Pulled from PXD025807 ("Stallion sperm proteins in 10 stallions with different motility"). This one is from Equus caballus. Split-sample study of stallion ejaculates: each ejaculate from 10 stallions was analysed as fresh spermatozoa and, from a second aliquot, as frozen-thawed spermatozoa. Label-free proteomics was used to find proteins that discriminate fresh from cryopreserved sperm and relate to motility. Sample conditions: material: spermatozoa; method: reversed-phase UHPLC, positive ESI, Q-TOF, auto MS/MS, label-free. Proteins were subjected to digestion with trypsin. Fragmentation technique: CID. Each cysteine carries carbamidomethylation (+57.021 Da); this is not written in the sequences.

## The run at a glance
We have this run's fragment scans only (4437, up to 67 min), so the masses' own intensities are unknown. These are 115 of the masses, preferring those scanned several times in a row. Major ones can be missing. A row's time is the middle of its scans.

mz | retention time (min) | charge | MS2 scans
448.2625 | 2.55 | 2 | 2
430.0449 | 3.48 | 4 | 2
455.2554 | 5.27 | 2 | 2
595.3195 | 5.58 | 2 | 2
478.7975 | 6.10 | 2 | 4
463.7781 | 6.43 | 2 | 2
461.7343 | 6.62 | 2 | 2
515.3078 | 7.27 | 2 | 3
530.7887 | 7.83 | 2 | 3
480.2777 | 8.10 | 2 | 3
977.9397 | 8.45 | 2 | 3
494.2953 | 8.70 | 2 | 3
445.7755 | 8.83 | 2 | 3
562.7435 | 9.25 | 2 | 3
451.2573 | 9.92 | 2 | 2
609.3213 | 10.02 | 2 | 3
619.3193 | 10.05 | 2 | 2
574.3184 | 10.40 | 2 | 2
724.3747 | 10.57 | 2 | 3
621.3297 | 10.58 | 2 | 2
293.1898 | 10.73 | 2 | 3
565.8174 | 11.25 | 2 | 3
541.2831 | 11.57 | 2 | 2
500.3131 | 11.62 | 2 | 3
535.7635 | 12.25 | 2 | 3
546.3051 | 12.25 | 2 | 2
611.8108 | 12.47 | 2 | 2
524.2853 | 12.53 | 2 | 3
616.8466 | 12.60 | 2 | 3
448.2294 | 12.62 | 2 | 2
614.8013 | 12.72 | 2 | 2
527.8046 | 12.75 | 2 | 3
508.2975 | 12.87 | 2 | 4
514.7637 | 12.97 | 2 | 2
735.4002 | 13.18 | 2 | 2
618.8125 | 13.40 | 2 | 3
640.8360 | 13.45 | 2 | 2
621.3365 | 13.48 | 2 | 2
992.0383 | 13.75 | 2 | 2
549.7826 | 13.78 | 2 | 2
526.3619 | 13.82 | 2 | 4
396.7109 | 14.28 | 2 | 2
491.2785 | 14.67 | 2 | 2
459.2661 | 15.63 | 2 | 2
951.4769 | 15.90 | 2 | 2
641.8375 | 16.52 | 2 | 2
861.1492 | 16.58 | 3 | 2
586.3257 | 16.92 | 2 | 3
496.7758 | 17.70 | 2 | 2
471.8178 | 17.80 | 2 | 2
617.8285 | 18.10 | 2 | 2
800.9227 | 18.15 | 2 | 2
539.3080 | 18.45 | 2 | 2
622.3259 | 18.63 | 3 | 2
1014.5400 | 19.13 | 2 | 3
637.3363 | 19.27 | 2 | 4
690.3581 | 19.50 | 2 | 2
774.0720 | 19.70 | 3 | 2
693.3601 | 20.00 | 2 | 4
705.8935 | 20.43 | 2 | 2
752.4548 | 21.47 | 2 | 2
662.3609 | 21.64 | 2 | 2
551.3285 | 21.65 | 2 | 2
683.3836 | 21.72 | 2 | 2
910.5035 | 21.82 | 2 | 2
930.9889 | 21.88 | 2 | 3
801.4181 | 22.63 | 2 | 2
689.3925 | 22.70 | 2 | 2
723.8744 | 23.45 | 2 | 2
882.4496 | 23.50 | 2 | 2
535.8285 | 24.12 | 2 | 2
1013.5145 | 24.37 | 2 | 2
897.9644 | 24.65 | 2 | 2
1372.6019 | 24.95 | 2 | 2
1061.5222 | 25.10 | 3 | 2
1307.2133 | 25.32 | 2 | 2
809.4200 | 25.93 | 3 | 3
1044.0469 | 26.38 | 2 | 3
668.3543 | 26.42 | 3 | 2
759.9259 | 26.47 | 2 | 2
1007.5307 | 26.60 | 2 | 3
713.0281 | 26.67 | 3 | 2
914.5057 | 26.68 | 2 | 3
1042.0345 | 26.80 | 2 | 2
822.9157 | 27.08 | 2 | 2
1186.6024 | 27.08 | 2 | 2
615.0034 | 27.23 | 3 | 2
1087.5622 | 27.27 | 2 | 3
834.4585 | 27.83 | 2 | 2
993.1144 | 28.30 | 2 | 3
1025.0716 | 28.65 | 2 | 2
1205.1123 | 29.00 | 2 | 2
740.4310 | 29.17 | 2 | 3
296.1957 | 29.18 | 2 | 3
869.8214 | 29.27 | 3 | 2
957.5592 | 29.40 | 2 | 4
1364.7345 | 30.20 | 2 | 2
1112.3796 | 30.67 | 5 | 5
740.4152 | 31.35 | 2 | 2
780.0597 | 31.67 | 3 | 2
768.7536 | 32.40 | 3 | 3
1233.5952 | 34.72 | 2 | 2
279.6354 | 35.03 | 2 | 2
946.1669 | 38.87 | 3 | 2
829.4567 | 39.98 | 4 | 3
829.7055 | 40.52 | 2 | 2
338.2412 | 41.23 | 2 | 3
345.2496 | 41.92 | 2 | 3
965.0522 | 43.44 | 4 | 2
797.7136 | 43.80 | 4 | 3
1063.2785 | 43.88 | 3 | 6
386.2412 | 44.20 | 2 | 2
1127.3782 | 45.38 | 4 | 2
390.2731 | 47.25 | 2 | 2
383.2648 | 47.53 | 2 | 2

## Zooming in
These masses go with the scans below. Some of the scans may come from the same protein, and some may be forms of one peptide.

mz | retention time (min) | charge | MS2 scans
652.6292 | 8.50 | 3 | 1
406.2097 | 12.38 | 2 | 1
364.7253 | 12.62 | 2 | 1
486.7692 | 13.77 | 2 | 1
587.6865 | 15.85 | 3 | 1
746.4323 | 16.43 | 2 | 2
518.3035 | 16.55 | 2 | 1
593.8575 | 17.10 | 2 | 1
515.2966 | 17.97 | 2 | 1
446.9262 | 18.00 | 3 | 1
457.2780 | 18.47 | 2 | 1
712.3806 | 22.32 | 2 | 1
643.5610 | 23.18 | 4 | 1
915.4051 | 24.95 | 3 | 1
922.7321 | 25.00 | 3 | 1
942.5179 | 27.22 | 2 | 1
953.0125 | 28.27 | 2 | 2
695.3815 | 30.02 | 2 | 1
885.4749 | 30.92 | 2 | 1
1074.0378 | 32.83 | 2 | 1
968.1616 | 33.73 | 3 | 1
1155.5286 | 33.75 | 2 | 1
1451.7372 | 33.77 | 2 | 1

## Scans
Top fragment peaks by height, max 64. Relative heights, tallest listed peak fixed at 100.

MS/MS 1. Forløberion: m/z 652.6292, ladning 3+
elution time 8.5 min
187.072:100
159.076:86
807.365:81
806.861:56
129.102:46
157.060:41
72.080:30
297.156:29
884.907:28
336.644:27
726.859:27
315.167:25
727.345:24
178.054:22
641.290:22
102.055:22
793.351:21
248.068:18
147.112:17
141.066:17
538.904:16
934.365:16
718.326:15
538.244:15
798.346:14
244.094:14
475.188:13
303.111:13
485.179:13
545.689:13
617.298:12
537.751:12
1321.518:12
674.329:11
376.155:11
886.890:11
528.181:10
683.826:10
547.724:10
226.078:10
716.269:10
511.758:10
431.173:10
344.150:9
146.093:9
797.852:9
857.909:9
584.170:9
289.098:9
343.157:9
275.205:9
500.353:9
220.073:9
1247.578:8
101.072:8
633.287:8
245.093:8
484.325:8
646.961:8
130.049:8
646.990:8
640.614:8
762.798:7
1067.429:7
Peak annotations:
  147.112 y1 +K
  275.205 y2 +K
  511.758 y8++
  683.826 y11++ +TQN(deam)
  727.345 y12++ +S
  807.365 y13++ +C
  187.072 b2 +GE
  244.094 b3 +G
  343.157 b4 +V
  934.365 b9
  129.102 y1-H2O
  1247.578 y10-H2O
  718.326 y12-H2O++
  798.346 y13-H2O++
  226.078 b3-H2O
  485.179 b5-H2O
  159.076 a2
  315.167 a4
  646.961 precursor-NH3+++
  72.080 imm V
  101.072 imm Q
  102.055 imm E
Best match: GEGVCSTQN(deam)SQQCMLKK
Match confidence: uncertain
Could also be: GEGVCSTQNSQQCMLKK selected as M+1 (outside chance); GEGVCSTQ(deam)NSQQCMLKK (outside chance)

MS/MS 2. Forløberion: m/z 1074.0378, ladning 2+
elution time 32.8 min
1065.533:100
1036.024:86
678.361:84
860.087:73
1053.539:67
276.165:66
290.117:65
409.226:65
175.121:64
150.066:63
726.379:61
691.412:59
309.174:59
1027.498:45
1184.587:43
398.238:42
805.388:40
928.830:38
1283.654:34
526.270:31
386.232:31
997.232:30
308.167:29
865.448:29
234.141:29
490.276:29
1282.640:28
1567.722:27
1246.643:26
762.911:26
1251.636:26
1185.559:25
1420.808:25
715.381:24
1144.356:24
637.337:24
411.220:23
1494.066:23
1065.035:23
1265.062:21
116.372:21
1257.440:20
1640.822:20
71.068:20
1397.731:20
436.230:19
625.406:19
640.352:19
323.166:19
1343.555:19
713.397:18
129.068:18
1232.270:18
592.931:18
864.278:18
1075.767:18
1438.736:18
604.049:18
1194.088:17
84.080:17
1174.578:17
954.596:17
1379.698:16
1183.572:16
Peak annotations:
  175.121 y1 +R
  276.165 y2 +T
  1183.572 y10
  1282.640 y11 +V
  308.167 b3 +HGL
  409.226 b4 +T
  637.337 b6 +VE
  865.448 b8 +DL
  490.276 b5-H2O
  1065.035 precursor-H2O++
  1065.533 precursor-NH3++
  290.117 int(MTG)
  1283.654 y11 isotope
Best match: HGLTVEDLVMTGINYLDTR
Match confidence: probable

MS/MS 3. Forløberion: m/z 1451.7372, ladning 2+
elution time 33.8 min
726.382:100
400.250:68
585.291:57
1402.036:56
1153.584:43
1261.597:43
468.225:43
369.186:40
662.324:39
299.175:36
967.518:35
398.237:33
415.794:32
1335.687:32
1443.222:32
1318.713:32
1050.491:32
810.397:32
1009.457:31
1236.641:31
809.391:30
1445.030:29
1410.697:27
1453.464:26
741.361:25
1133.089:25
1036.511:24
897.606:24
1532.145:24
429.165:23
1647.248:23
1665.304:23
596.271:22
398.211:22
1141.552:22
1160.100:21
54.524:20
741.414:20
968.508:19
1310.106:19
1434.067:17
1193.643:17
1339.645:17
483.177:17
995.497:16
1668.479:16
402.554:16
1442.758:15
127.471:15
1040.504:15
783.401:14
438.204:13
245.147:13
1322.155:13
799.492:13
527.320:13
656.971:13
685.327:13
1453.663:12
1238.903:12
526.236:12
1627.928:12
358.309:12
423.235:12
Peak annotations:
  398.211 y3 +HNK
  662.324 y5 +TY
  809.391 y6 +F
  1036.511 y8 +QV
  1236.641 y10 +SL
  1335.687 y11 +V
  1160.100 y20++
  726.382 b8
  967.518 b11 +LGA
  1153.584 b12 +W
  995.497 y16-NH3++
  1442.758 precursor-H2O++
  1443.222 precursor-NH3++
Best match: IIGGQDAALGAWPWMVSLQVFTYHNK
Match confidence: probable

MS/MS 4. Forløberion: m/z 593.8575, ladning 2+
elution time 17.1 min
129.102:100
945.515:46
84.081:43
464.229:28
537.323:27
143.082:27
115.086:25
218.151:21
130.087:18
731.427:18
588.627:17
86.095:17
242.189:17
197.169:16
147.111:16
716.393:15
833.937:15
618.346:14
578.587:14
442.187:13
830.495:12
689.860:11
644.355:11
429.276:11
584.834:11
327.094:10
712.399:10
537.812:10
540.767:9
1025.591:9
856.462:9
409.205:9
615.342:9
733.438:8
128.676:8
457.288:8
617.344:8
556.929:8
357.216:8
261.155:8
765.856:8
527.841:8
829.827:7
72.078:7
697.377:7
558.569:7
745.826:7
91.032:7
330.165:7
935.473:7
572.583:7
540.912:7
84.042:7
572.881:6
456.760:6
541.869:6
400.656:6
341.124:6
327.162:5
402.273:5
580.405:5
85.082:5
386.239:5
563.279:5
Peak annotations:
  147.111 y1 +K
  218.151 y2 +A
  402.273 y4 +AI
  618.346 y6 +SE
  731.427 y7 +I
  830.495 y8 +V
  945.515 y9 +D
  537.323 y10++ +K
  242.189 b2 +LK
  357.216 b3 +D
  856.462 b8
  129.102 y1-H2O
  130.087 y1-NH3
  330.165 int(ISE)
  84.081 imm K-NH3
  86.095 imm L/I
Best match: LKDVISEAIAK
Match confidence: secure

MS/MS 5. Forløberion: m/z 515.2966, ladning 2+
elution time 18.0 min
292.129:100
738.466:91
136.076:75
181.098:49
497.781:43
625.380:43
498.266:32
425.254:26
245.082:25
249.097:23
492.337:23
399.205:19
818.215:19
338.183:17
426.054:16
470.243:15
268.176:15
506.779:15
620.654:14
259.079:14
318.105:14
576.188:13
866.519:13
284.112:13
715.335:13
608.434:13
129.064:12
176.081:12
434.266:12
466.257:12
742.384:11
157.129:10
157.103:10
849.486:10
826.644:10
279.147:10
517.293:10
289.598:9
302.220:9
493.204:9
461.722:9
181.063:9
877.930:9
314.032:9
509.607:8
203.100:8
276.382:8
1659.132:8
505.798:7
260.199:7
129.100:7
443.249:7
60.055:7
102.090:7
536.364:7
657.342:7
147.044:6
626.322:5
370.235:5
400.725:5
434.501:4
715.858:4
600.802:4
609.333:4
Peak annotations:
  425.254 y3 +HLR
  625.380 y5 +SI
  738.466 y6 +I
  866.519 y7 +Q
  292.129 b2 +YQ
  742.384 b6
  849.486 y7-NH3
  506.779 precursor-NH3++
  338.183 int(SIH)
  136.076 imm Y
Best match: YQISIHLR
Match confidence: secure

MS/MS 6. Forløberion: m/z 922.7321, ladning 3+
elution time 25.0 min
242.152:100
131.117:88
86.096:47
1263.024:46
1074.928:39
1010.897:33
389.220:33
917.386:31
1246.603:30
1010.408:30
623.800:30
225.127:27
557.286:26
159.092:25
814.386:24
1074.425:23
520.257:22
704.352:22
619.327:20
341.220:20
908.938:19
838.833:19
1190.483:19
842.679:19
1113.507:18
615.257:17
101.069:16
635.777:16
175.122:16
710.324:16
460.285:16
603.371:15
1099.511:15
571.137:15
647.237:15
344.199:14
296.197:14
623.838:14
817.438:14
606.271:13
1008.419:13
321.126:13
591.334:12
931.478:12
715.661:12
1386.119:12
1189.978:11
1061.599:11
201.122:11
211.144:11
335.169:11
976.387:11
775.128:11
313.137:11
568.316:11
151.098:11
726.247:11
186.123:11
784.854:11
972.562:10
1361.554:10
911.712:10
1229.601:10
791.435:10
Peak annotations:
  175.122 y1 +R
  557.286 y5
  704.352 y6 +F
  817.438 y7 +L
  931.478 y8 +N
  1246.603 y11 +PSM
  623.800 y11++
  1010.408 y17++
  1074.425 y18++ +Q
  1263.024 y21++ +FMV
  242.152 b2 +LQ
  389.220 b3 +F
  520.257 b4 +M
  619.327 b5 +V
  225.127 b2-NH3
  591.334 a5
  86.096 imm L/I
  1074.928 y18++ isotope
Best match: LQFMVQGCENMCPSMNLFSHGTR + a sodium ion in place of a proton (+21.982 Da) (site open)
Match confidence: probable

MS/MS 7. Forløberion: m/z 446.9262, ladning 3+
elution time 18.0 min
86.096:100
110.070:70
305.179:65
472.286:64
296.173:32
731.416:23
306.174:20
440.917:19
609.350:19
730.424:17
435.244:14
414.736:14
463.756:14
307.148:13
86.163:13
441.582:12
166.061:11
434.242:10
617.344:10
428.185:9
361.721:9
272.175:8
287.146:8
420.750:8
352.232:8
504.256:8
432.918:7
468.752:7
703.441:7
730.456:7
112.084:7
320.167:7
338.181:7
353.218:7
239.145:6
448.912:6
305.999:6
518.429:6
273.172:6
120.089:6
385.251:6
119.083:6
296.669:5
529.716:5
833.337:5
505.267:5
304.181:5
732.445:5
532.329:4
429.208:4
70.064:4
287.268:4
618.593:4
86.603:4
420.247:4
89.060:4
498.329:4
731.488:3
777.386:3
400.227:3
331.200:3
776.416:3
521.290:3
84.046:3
Peak annotations:
  272.175 y2 +PR
  385.251 y3 +L
  472.286 y4 +S
  609.350 y5 +H
  305.179 y5++
  361.721 y6++ +L
  304.181 b2 +FR
  504.256 b4 +AE
  617.344 b5 +L
  730.424 b6 +L
  434.242 b7++ +H
  296.173 y5-H2O++
  296.669 y5-NH3++
  287.146 b2-NH3
  468.752 b8-H2O++
  440.917 precursor-H2O+++
  338.181 int(LHS)
  70.064 imm P
  84.046 imm E-H2O
  86.096 imm L/I
  110.070 imm H
Best match: FRAELLHSLPR
Match confidence: secure

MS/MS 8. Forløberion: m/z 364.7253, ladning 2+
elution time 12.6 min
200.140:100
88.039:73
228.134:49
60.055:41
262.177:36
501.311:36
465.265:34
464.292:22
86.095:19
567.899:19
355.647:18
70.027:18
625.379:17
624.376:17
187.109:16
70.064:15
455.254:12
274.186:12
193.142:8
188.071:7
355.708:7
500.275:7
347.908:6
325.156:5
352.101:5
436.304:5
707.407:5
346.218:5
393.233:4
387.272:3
Peak annotations: none made
Best match: not identified

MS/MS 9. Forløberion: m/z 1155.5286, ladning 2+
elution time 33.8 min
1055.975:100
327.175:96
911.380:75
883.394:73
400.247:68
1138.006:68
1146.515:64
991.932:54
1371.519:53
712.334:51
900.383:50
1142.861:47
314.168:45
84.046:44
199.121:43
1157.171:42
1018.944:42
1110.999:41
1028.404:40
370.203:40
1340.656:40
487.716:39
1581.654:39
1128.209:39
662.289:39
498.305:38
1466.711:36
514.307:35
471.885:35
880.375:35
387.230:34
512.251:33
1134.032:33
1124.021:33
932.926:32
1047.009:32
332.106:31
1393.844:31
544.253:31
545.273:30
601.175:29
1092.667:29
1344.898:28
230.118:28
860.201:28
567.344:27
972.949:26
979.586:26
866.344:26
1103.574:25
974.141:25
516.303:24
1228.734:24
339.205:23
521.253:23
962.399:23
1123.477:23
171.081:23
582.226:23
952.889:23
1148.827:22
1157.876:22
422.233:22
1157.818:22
Peak annotations: none made
Best match: unknown

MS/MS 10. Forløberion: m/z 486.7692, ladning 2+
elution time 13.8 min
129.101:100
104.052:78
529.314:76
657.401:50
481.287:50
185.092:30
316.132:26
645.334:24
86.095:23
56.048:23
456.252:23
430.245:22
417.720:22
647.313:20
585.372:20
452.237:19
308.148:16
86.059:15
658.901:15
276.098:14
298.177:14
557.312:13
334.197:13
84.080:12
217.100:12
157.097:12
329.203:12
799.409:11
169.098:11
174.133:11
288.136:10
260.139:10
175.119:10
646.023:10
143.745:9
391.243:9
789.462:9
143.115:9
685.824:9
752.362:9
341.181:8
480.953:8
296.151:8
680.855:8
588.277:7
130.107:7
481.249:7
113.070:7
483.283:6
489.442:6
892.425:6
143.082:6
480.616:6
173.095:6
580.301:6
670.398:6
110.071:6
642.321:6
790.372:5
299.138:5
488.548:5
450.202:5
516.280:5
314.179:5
Peak annotations:
  175.119 y1 +R
  529.314 y5
  657.401 y6 +K
  329.203 y6++
  430.245 y8++ +AM
  185.092 b2 +(ac)-AA
  316.132 b3 +M
  86.059 a1
  157.097 a2
  288.136 a3
  298.177 int(PSL)
  84.080 imm K-NH3
  86.095 imm L/I
  104.052 imm M
Best match: (ac)-AAMKPSLGR
Match confidence: secure

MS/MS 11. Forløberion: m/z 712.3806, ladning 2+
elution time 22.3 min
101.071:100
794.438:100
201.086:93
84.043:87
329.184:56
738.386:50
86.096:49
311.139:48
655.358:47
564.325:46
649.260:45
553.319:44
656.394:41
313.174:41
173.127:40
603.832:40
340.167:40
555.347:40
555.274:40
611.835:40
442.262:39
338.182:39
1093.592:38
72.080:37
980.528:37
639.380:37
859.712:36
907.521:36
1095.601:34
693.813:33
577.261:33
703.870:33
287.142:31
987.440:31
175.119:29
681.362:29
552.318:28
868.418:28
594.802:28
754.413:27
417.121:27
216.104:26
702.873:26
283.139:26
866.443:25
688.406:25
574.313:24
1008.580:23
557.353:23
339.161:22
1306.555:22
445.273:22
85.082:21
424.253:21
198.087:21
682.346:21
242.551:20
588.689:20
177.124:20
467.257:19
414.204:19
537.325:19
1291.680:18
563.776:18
Peak annotations:
  175.119 y1 +R
  338.182 y2 +Y
  552.318 y4 +TL
  681.362 y5 +E
  794.438 y6 +I
  907.521 y7 +L
  1008.580 y8 +T
  1095.601 y9 +S
  201.086 b2 +EA
  311.139 b3-H2O
  84.043 imm E-H2O
  86.096 imm L/I
  101.071 imm Q
Best match: EAQSTLIETLYR
Match confidence: secure

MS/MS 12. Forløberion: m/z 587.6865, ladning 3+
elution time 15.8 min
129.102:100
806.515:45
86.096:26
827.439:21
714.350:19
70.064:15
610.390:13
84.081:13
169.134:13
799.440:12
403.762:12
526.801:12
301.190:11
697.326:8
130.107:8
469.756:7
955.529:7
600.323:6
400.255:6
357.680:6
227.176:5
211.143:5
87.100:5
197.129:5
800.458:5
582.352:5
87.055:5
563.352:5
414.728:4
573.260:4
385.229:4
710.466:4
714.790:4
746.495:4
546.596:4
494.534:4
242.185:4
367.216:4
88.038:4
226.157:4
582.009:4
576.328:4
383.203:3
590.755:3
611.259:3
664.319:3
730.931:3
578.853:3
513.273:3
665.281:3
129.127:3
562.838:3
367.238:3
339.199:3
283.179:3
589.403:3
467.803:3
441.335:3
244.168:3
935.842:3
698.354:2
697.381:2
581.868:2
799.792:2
Peak annotations:
  244.168 y2 +PK
  301.190 y3 +G
  400.255 y4 +V
  610.390 y6 +PI
  806.515 y8 +PV
  403.762 y8++
  467.803 y9++ +K
  513.273 b4
  714.350 b6 +SN
  357.680 b6++
  827.439 b7 +L
  955.529 b8 +K
  526.801 b9++ +P
  576.328 b10++ +V
  730.931 b13++ +PIV
  129.102 y1-H2O
  226.157 y2-H2O
  367.216 b3-NH3
  697.326 b6-NH3
  469.756 b8-NH3++
  799.440 a7
  582.009 precursor-NH3+++
  169.134 int(PV-CO)
  197.129 int(PV)
  211.143 int(PI)
  242.185 int(LK)
  563.352 int(PVPIVG)
  70.064 imm P
  84.081 imm K-NH3
  86.096 imm L/I
  87.055 imm N
  87.100 imm L/I isotope
  130.107 y1-H2O isotope
Best match: LRNESNLKPVPIVGPK
Match confidence: secure

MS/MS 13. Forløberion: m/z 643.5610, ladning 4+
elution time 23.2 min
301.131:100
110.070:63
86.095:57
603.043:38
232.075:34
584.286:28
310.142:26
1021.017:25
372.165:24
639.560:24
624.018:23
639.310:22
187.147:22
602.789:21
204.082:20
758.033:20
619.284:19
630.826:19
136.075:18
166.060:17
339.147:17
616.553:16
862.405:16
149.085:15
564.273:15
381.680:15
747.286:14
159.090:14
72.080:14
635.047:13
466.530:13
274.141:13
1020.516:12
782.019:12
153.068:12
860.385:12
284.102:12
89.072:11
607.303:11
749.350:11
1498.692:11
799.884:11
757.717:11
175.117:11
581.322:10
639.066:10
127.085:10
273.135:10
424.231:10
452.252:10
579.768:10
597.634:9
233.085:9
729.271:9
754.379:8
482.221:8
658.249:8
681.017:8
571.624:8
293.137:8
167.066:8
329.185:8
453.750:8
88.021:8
Peak annotations:
  175.117 y1 +R
  482.221 y3 +CF
  619.284 y4 +H
  310.142 y4++
  862.405 y7 +TAA
  630.826 y10++ +WLV
  799.884 y13++ +NSH
  1020.516 y18++
  301.131 b2 +YH
  372.165 b3 +A
  747.286 b7
  860.385 b8 +L
  749.350 b13++
  729.271 b7-H2O
  273.135 a2
  639.066 precursor-H2O++++
  639.310 precursor-NH3++++
  204.082 int(AC-CO)
  232.075 int(AC)
  329.185 int(GGTL)
  72.080 imm V
  86.095 imm L/I
  110.070 imm H
  136.075 imm Y
  159.090 imm W
  639.560 precursor-NH3++++ isotope
  1021.017 y18++ isotope
Best match: YHACGGTLLNSHWLVTAAHCFR
Match confidence: secure

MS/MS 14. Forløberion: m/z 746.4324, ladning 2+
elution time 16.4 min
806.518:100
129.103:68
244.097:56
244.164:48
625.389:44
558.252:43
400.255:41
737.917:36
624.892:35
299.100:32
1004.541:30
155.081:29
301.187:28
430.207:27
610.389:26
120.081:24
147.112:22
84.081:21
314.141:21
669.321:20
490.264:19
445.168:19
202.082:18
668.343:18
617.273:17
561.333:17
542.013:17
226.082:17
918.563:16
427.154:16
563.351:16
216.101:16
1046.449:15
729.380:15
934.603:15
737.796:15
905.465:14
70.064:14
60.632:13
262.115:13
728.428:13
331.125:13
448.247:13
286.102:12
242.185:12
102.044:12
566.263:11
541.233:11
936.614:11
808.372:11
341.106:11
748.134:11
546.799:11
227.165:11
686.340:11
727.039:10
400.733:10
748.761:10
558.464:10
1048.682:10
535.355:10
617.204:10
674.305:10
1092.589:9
Compared with scan 12, the neutral mass is about 269.19 Da lighter. Recurring here: that scan's y2, y3, y4, y6 and y8. Moved by the same mass: that scan's b6 to 445.168 (b4 here), b7 to 558.252 (b5 here), b8 to 686.340 (b6 here).
Peak annotations:
  147.112 y1 +K
  244.164 y2 +P
  301.187 y3 +G
  400.255 y4 +V
  610.389 y6 +PI
  806.518 y8 +PV
  934.603 y9 +K
  624.892 y12++ +SNL
  244.097 b2 +NE
  331.125 b3 +S
  445.168 b4 +N
  558.252 b5 +L
  686.340 b6 +K
  490.264 b9++ +PVP
  1092.589 b10 +I
  546.799 b10++
  129.103 y1-H2O
  226.082 b2-H2O
  427.154 b4-H2O
  541.233 b5-NH3
  668.343 b6-H2O
  669.321 b6-NH3
  216.101 a2
  737.917 precursor-NH3++
  155.081 int(GP)
  202.082 int(SN)
  242.185 int(LK)
  563.351 int(PVPIVG)
  70.064 imm P
  84.081 imm K-NH3
  625.389 y12++ isotope
Best match: NESNLKPVPIVGPK
Match confidence: secure

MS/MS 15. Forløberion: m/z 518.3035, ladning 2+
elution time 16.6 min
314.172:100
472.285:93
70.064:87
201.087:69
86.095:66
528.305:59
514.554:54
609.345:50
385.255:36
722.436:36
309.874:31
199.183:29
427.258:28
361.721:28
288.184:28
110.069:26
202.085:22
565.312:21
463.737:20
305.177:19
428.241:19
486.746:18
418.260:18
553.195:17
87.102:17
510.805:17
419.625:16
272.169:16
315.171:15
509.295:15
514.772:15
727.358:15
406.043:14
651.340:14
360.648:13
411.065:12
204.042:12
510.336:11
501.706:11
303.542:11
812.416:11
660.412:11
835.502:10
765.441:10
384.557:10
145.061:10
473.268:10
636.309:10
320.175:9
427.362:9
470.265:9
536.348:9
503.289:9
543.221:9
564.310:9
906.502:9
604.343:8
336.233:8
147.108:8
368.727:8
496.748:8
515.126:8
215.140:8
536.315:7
Compared with scan 7, this peptide measures about 303.16 Da lighter. The peaks in common include scan 7's y2, y3, y4, y5, y5++ and y6++. Shifted by that mass: that scan's b4 to 201.087 (b2 here), b5 to 314.172 (b3 here), b6 to 427.258 (b4 here).
Peak annotations:
  272.169 y2 +PR
  385.255 y3 +L
  472.285 y4 +S
  609.345 y5 +H
  305.177 y5++
  722.436 y6 +L
  361.721 y6++
  835.502 y7 +L
  418.260 y7++
  201.087 b2 +AE
  314.172 b3 +L
  427.258 b4 +L
  564.310 b5 +H
  651.340 b6 +S
  536.315 a5
  509.295 precursor-H2O++
  70.064 imm P
  86.095 imm L/I
  110.069 imm H
Best match: AELLHSLPR
Match confidence: secure

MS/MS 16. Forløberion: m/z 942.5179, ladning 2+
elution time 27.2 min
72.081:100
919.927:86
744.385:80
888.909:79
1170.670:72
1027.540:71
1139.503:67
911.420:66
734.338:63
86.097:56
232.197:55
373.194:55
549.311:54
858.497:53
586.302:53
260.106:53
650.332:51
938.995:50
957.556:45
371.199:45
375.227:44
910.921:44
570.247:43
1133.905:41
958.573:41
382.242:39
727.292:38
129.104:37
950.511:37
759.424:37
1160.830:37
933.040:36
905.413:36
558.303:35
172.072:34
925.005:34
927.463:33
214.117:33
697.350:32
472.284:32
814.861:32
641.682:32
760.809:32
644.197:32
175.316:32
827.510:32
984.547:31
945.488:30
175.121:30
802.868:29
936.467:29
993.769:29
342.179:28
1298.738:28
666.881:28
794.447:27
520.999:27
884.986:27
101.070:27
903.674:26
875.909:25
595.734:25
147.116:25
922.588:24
Peak annotations:
  375.227 y3 +EVK
  759.424 y7
  858.497 y8 +V
  957.556 y9 +V
  1170.670 y11 +NV
  1298.738 y12 +Q
  260.106 b2 +MQ
  373.194 b3 +I
  586.302 b5 +NV
  927.463 b8 +QNV
  129.104 y1-H2O
  342.179 int(NVQ)
  72.081 imm V
  86.097 imm L/I
  101.070 imm Q
Best match: MQINVQNVVVGDLVEVK
Match confidence: secure

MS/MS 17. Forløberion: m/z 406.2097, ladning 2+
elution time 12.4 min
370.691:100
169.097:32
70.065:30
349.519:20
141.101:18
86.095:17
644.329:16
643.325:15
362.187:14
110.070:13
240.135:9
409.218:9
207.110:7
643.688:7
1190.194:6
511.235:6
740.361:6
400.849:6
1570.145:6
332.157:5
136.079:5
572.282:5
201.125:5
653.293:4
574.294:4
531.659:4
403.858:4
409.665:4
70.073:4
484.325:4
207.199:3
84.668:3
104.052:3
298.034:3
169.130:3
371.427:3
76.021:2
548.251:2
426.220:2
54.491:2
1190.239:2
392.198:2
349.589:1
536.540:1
Peak annotations:
  409.218 y3 +SFR
  572.282 y4 +Y
  643.325 y5 +A
  740.361 y6 +P
  370.691 y6++
  169.097 b2 +AP
  240.135 b3 +A
  392.198 y3-NH3
  141.101 a2
  70.065 imm P
Best match: APAYSFR
Match confidence: probable

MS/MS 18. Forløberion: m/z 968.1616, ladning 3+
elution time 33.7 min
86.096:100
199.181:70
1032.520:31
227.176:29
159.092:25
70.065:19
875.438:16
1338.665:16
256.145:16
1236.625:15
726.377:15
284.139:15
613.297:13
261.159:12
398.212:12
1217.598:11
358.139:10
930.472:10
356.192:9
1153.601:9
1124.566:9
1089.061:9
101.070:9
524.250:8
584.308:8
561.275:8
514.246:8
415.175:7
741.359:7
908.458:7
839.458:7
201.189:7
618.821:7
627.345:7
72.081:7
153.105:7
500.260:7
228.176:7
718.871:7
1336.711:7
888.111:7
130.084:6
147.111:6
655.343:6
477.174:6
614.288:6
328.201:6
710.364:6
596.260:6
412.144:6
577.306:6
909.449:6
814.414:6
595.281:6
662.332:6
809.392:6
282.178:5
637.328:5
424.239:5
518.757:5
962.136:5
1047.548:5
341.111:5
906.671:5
The same neutral mass as scan 3, at another charge and at about the same time. The peaks in common include that scan's b8, b12, y3, y5, y6 and y10.
Peak annotations:
  147.111 y1 +K
  261.159 y2 +N
  398.212 y3 +H
  561.275 y4 +Y
  662.332 y5 +T
  809.392 y6 +F
  908.458 y7 +V
  518.757 y8++ +Q
  1236.625 y10 +SL
  618.821 y10++
  875.438 y14++
  1032.520 y17++ +GAW
  1089.061 y18++ +L
  1124.566 y19++ +A
  1217.598 y21++ +DA
  1338.665 y24++ +GGQ
  227.176 b2 +II
  584.308 b6
  655.343 b7 +A
  726.377 b8 +A
  839.458 b9 +L
  1153.601 b12 +GAW
  130.084 y1-NH3
  637.328 b7-H2O
  199.181 a2
  627.345 a7
  256.145 int(WP-CO)
  284.139 int(WP)
  356.192 int(IGGQ)
  514.246 int(PWMV)
  70.065 imm P
  72.081 imm V
  86.096 imm L/I
  101.070 imm Q
  159.092 imm W
  228.176 b2 isotope
Best match: IIGGQDAALGAWPWMVSLQVFTYHNK
Match confidence: secure

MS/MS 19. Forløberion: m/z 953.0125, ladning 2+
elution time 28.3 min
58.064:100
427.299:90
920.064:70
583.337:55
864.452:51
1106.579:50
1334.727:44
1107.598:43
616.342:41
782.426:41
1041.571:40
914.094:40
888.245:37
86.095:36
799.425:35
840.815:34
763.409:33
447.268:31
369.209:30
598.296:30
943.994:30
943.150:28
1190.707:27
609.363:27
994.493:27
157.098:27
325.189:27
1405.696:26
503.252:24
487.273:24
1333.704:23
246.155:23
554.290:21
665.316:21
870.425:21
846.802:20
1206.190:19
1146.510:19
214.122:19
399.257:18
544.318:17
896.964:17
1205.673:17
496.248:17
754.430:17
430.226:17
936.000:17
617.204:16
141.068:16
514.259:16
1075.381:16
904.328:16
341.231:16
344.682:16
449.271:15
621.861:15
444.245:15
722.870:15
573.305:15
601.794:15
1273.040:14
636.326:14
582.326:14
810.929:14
Peak annotations:
  246.155 y2 +AR
  503.252 y5 +GEA
  616.342 y6 +I
  763.409 y7 +F
  864.452 y8 +T
  1106.579 y10 +LE
  1205.673 y11 +V
  1333.704 y12 +Q
  444.245 b5
  799.425 b8 +QQV
  1041.571 b10 +LE
  722.870 y13-NH3++
  369.209 b4-H2O
  554.290 b6-H2O
  943.994 precursor-H2O++
  86.095 imm L/I
Best match: LATTGQQVLETFIGEAAR
Match confidence: secure

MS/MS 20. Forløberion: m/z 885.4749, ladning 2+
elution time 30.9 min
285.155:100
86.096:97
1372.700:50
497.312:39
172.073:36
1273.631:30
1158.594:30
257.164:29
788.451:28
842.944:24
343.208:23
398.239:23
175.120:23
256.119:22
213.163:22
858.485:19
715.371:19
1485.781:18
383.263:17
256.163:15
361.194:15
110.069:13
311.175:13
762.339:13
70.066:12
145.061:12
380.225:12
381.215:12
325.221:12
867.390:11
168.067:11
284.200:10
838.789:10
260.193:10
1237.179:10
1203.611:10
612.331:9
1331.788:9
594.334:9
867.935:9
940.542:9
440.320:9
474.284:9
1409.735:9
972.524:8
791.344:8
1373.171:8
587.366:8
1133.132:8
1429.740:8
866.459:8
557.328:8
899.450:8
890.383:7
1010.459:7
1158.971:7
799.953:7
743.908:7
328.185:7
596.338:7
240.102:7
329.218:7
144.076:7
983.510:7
Peak annotations:
  175.120 y1 +R
  361.194 y2 +W
  474.284 y3 +I
  587.366 y4 +L
  858.485 y7 +AAE
  972.524 y8 +N
  1158.594 y9 +W
  1273.631 y10 +D
  1372.700 y11 +V
  1485.781 y12 +L
  799.953 y13++ +I
  172.073 b2 +NG
  285.155 b3 +I
  398.239 b4 +L
  497.312 b5 +V
  612.331 b6 +D
  983.510 b9 +WNA
  1409.735 b13
  380.225 b4-H2O
  381.215 b4-NH3
  594.334 b6-H2O
  144.076 a2
  257.164 a3
  328.185 int(LVD)
  383.263 int(GILV)
  86.096 imm L/I
Best match: NGILVDWNAAELIWR
Match confidence: secure

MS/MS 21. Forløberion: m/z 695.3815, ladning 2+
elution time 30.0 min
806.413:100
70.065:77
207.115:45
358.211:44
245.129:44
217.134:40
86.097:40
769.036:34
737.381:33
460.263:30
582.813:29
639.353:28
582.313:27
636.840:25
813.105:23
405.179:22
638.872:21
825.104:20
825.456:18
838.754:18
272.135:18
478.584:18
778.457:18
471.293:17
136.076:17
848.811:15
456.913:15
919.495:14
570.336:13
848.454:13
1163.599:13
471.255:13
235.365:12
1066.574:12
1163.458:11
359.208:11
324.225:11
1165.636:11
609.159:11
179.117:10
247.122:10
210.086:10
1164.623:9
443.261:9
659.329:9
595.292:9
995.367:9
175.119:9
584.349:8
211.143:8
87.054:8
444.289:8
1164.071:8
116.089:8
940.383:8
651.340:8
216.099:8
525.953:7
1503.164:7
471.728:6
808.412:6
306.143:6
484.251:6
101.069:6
Peak annotations:
  175.119 y1 +R
  806.413 y7
  919.495 y8 +L
  1066.574 y9 +F
  1163.599 y10 +P
  582.313 y10++
  471.255 b4
  584.349 b5 +L
  272.135 y2-NH3
  443.261 a4
  358.211 int(LPF)
  405.179 int(PGYS)
  471.293 int(LPFL)
  70.065 imm P
  86.097 imm L/I
  87.054 imm N
  136.076 imm Y
  582.813 y10++ isotope
Best match: (ac)-ALPFLPGYSLNR
Match confidence: probable

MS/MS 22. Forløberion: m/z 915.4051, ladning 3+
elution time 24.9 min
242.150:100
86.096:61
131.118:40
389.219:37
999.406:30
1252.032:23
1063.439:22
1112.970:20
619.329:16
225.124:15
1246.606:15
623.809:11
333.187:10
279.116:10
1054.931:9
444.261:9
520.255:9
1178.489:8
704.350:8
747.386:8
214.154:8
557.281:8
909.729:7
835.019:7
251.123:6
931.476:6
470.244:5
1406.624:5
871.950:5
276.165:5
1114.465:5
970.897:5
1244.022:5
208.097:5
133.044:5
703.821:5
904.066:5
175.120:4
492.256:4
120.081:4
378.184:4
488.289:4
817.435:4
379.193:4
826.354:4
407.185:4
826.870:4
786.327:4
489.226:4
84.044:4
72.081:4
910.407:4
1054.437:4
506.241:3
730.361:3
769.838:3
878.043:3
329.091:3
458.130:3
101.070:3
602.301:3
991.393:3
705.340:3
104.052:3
Compared with scan 6, this peptide measures about 21.98 Da lighter. The peaks in common include scan 6's b5, y1, y5, y6, y7, y8, y11 and y11++. Moved by the same mass, divided by the ion's charge: scan 6's y17++ to 999.406, y18++ to 1063.439, y21++ to 1252.032.
Peak annotations:
  175.120 y1 +R
  276.165 y2 +T
  333.187 y3 +G
  470.244 y4 +H
  557.281 y5 +S
  704.350 y6 +F
  817.435 y7 +L
  931.476 y8 +N
  1246.606 y11 +PSM
  623.809 y11++
  1406.624 y12 +C
  703.821 y12++
  826.354 y14++ +NM
  970.897 y16++ +CE
  999.406 y17++ +G
  1063.439 y18++ +Q
  1112.970 y19++ +V
  1178.489 y20++ +M
  1252.032 y21++ +F
  835.019 y21+++
  242.150 b2 +LQ
  389.219 b3 +F
  520.255 b4 +M
  619.329 b5 +V
  747.386 b6 +Q
  1054.437 y18-H2O++
  1054.931 y18-NH3++
  225.124 b2-NH3
  602.301 b5-NH3
  730.361 b6-NH3
  214.154 a2
  909.729 precursor-NH3+++
  251.123 int(FM-CO)
  279.116 int(FM)
  378.184 int(FMV)
  506.241 int(QFMV)
  72.081 imm V
  84.044 imm E-H2O
  86.096 imm L/I
  101.070 imm Q
  104.052 imm M
  120.081 imm F
  133.044 imm C(cam)
Best match: LQFMVQGCENMCPSMNLFSHGTR
Match confidence: secure

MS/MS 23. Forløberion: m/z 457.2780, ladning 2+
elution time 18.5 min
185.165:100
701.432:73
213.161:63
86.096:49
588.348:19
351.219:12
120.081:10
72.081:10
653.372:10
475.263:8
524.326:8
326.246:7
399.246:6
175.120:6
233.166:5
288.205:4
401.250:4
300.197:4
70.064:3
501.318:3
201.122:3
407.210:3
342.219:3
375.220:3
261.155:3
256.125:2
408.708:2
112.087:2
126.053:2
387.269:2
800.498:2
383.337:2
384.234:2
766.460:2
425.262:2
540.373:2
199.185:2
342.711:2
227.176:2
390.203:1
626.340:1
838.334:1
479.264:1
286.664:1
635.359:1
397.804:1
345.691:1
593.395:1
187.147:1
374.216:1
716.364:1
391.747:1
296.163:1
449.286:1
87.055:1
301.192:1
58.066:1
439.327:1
Peak annotations: none made
Best match: none found

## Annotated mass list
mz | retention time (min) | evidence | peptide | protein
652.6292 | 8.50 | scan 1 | GEGVCSTQN(deam)SQQCMLKK (modification uncertain) | ACRV1
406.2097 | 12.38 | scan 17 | APAYSFR | CIMAP1A
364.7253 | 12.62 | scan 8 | unknown | -
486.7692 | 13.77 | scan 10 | (ac)-AAMKPSLGR | ISOC2
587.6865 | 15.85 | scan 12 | LRNESNLKPVPIVGPK | SCCPDH
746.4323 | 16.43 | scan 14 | NESNLKPVPIVGPK | SCCPDH
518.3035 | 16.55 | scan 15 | AELLHSLPR | Actin like 9 (A0A3Q2HAZ2)
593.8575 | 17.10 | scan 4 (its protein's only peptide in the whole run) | LKDVISEAIAK | AK7 (rests on one peptide)
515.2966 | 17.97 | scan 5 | YQISIHLR | ATP1A4
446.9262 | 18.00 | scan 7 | FRAELLHSLPR | Actin like 9 (A0A3Q2HAZ2)
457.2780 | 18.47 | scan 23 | unknown | -
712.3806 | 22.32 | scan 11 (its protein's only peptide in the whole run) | EAQSTLIETLYR | PPEF1 (rests on one peptide)
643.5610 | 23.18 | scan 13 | YHACGGTLLNSHWLVTAAHCFR | ACR
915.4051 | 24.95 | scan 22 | LQFMVQGCENMCPSMNLFSHGTR | ACRV1
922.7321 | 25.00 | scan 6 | LQFMVQGCENMCPSMNLFSHGTR + a sodium ion in place of a proton (+21.982 Da) (site open) | ACRV1
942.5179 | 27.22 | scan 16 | MQINVQNVVVGDLVEVK | ATP1A4
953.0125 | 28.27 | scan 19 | LATTGQQVLETFIGEAAR | Actin like 9 (A0A3Q2HAZ2)
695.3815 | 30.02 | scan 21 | (ac)-ALPFLPGYSLNR | EFHC2
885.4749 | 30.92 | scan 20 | NGILVDWNAAELIWR | Actin like 9 (A0A3Q2HAZ2)
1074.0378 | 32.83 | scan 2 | HGLTVEDLVMTGINYLDTR | CNP
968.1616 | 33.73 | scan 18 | IIGGQDAALGAWPWMVSLQVFTYHNK | ACR
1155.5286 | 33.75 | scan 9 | unknown | -
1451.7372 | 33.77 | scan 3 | IIGGQDAALGAWPWMVSLQVFTYHNK | ACR

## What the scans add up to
- Scans 1, 6 and 22: 2 peptides of Acrosomal vesicle protein 1 (ACRV1, A0A3Q2I040). These scans cover residues 133-149 and 156-178 of its 193 residues.
- Scans 3, 13 and 18: 2 peptides of Acrosin (ACR, F6ZRT9). These scans cover residues 43-68 and 71-92 of its 402 residues.
- Scans 5 and 16: 2 peptides of Sodium/potassium-transporting ATPase subunit alpha (ATP1A4, A0A9L0QX34). These scans cover residues 217-233 and 527-534 of its 1060 residues.
- Scans 7, 15, 19 and 20: 4 peptides of Actin like 9 (A0A3Q2HAZ2). These scans cover residues 143-160, 173-187 and 398-408 of its 460 residues.
- Scans 12 and 14: 2 peptides of Saccharopine dehydrogenase-like oxidoreductase (SCCPDH, F6VHF2). These scans cover residues 348-363 of its 564 residues.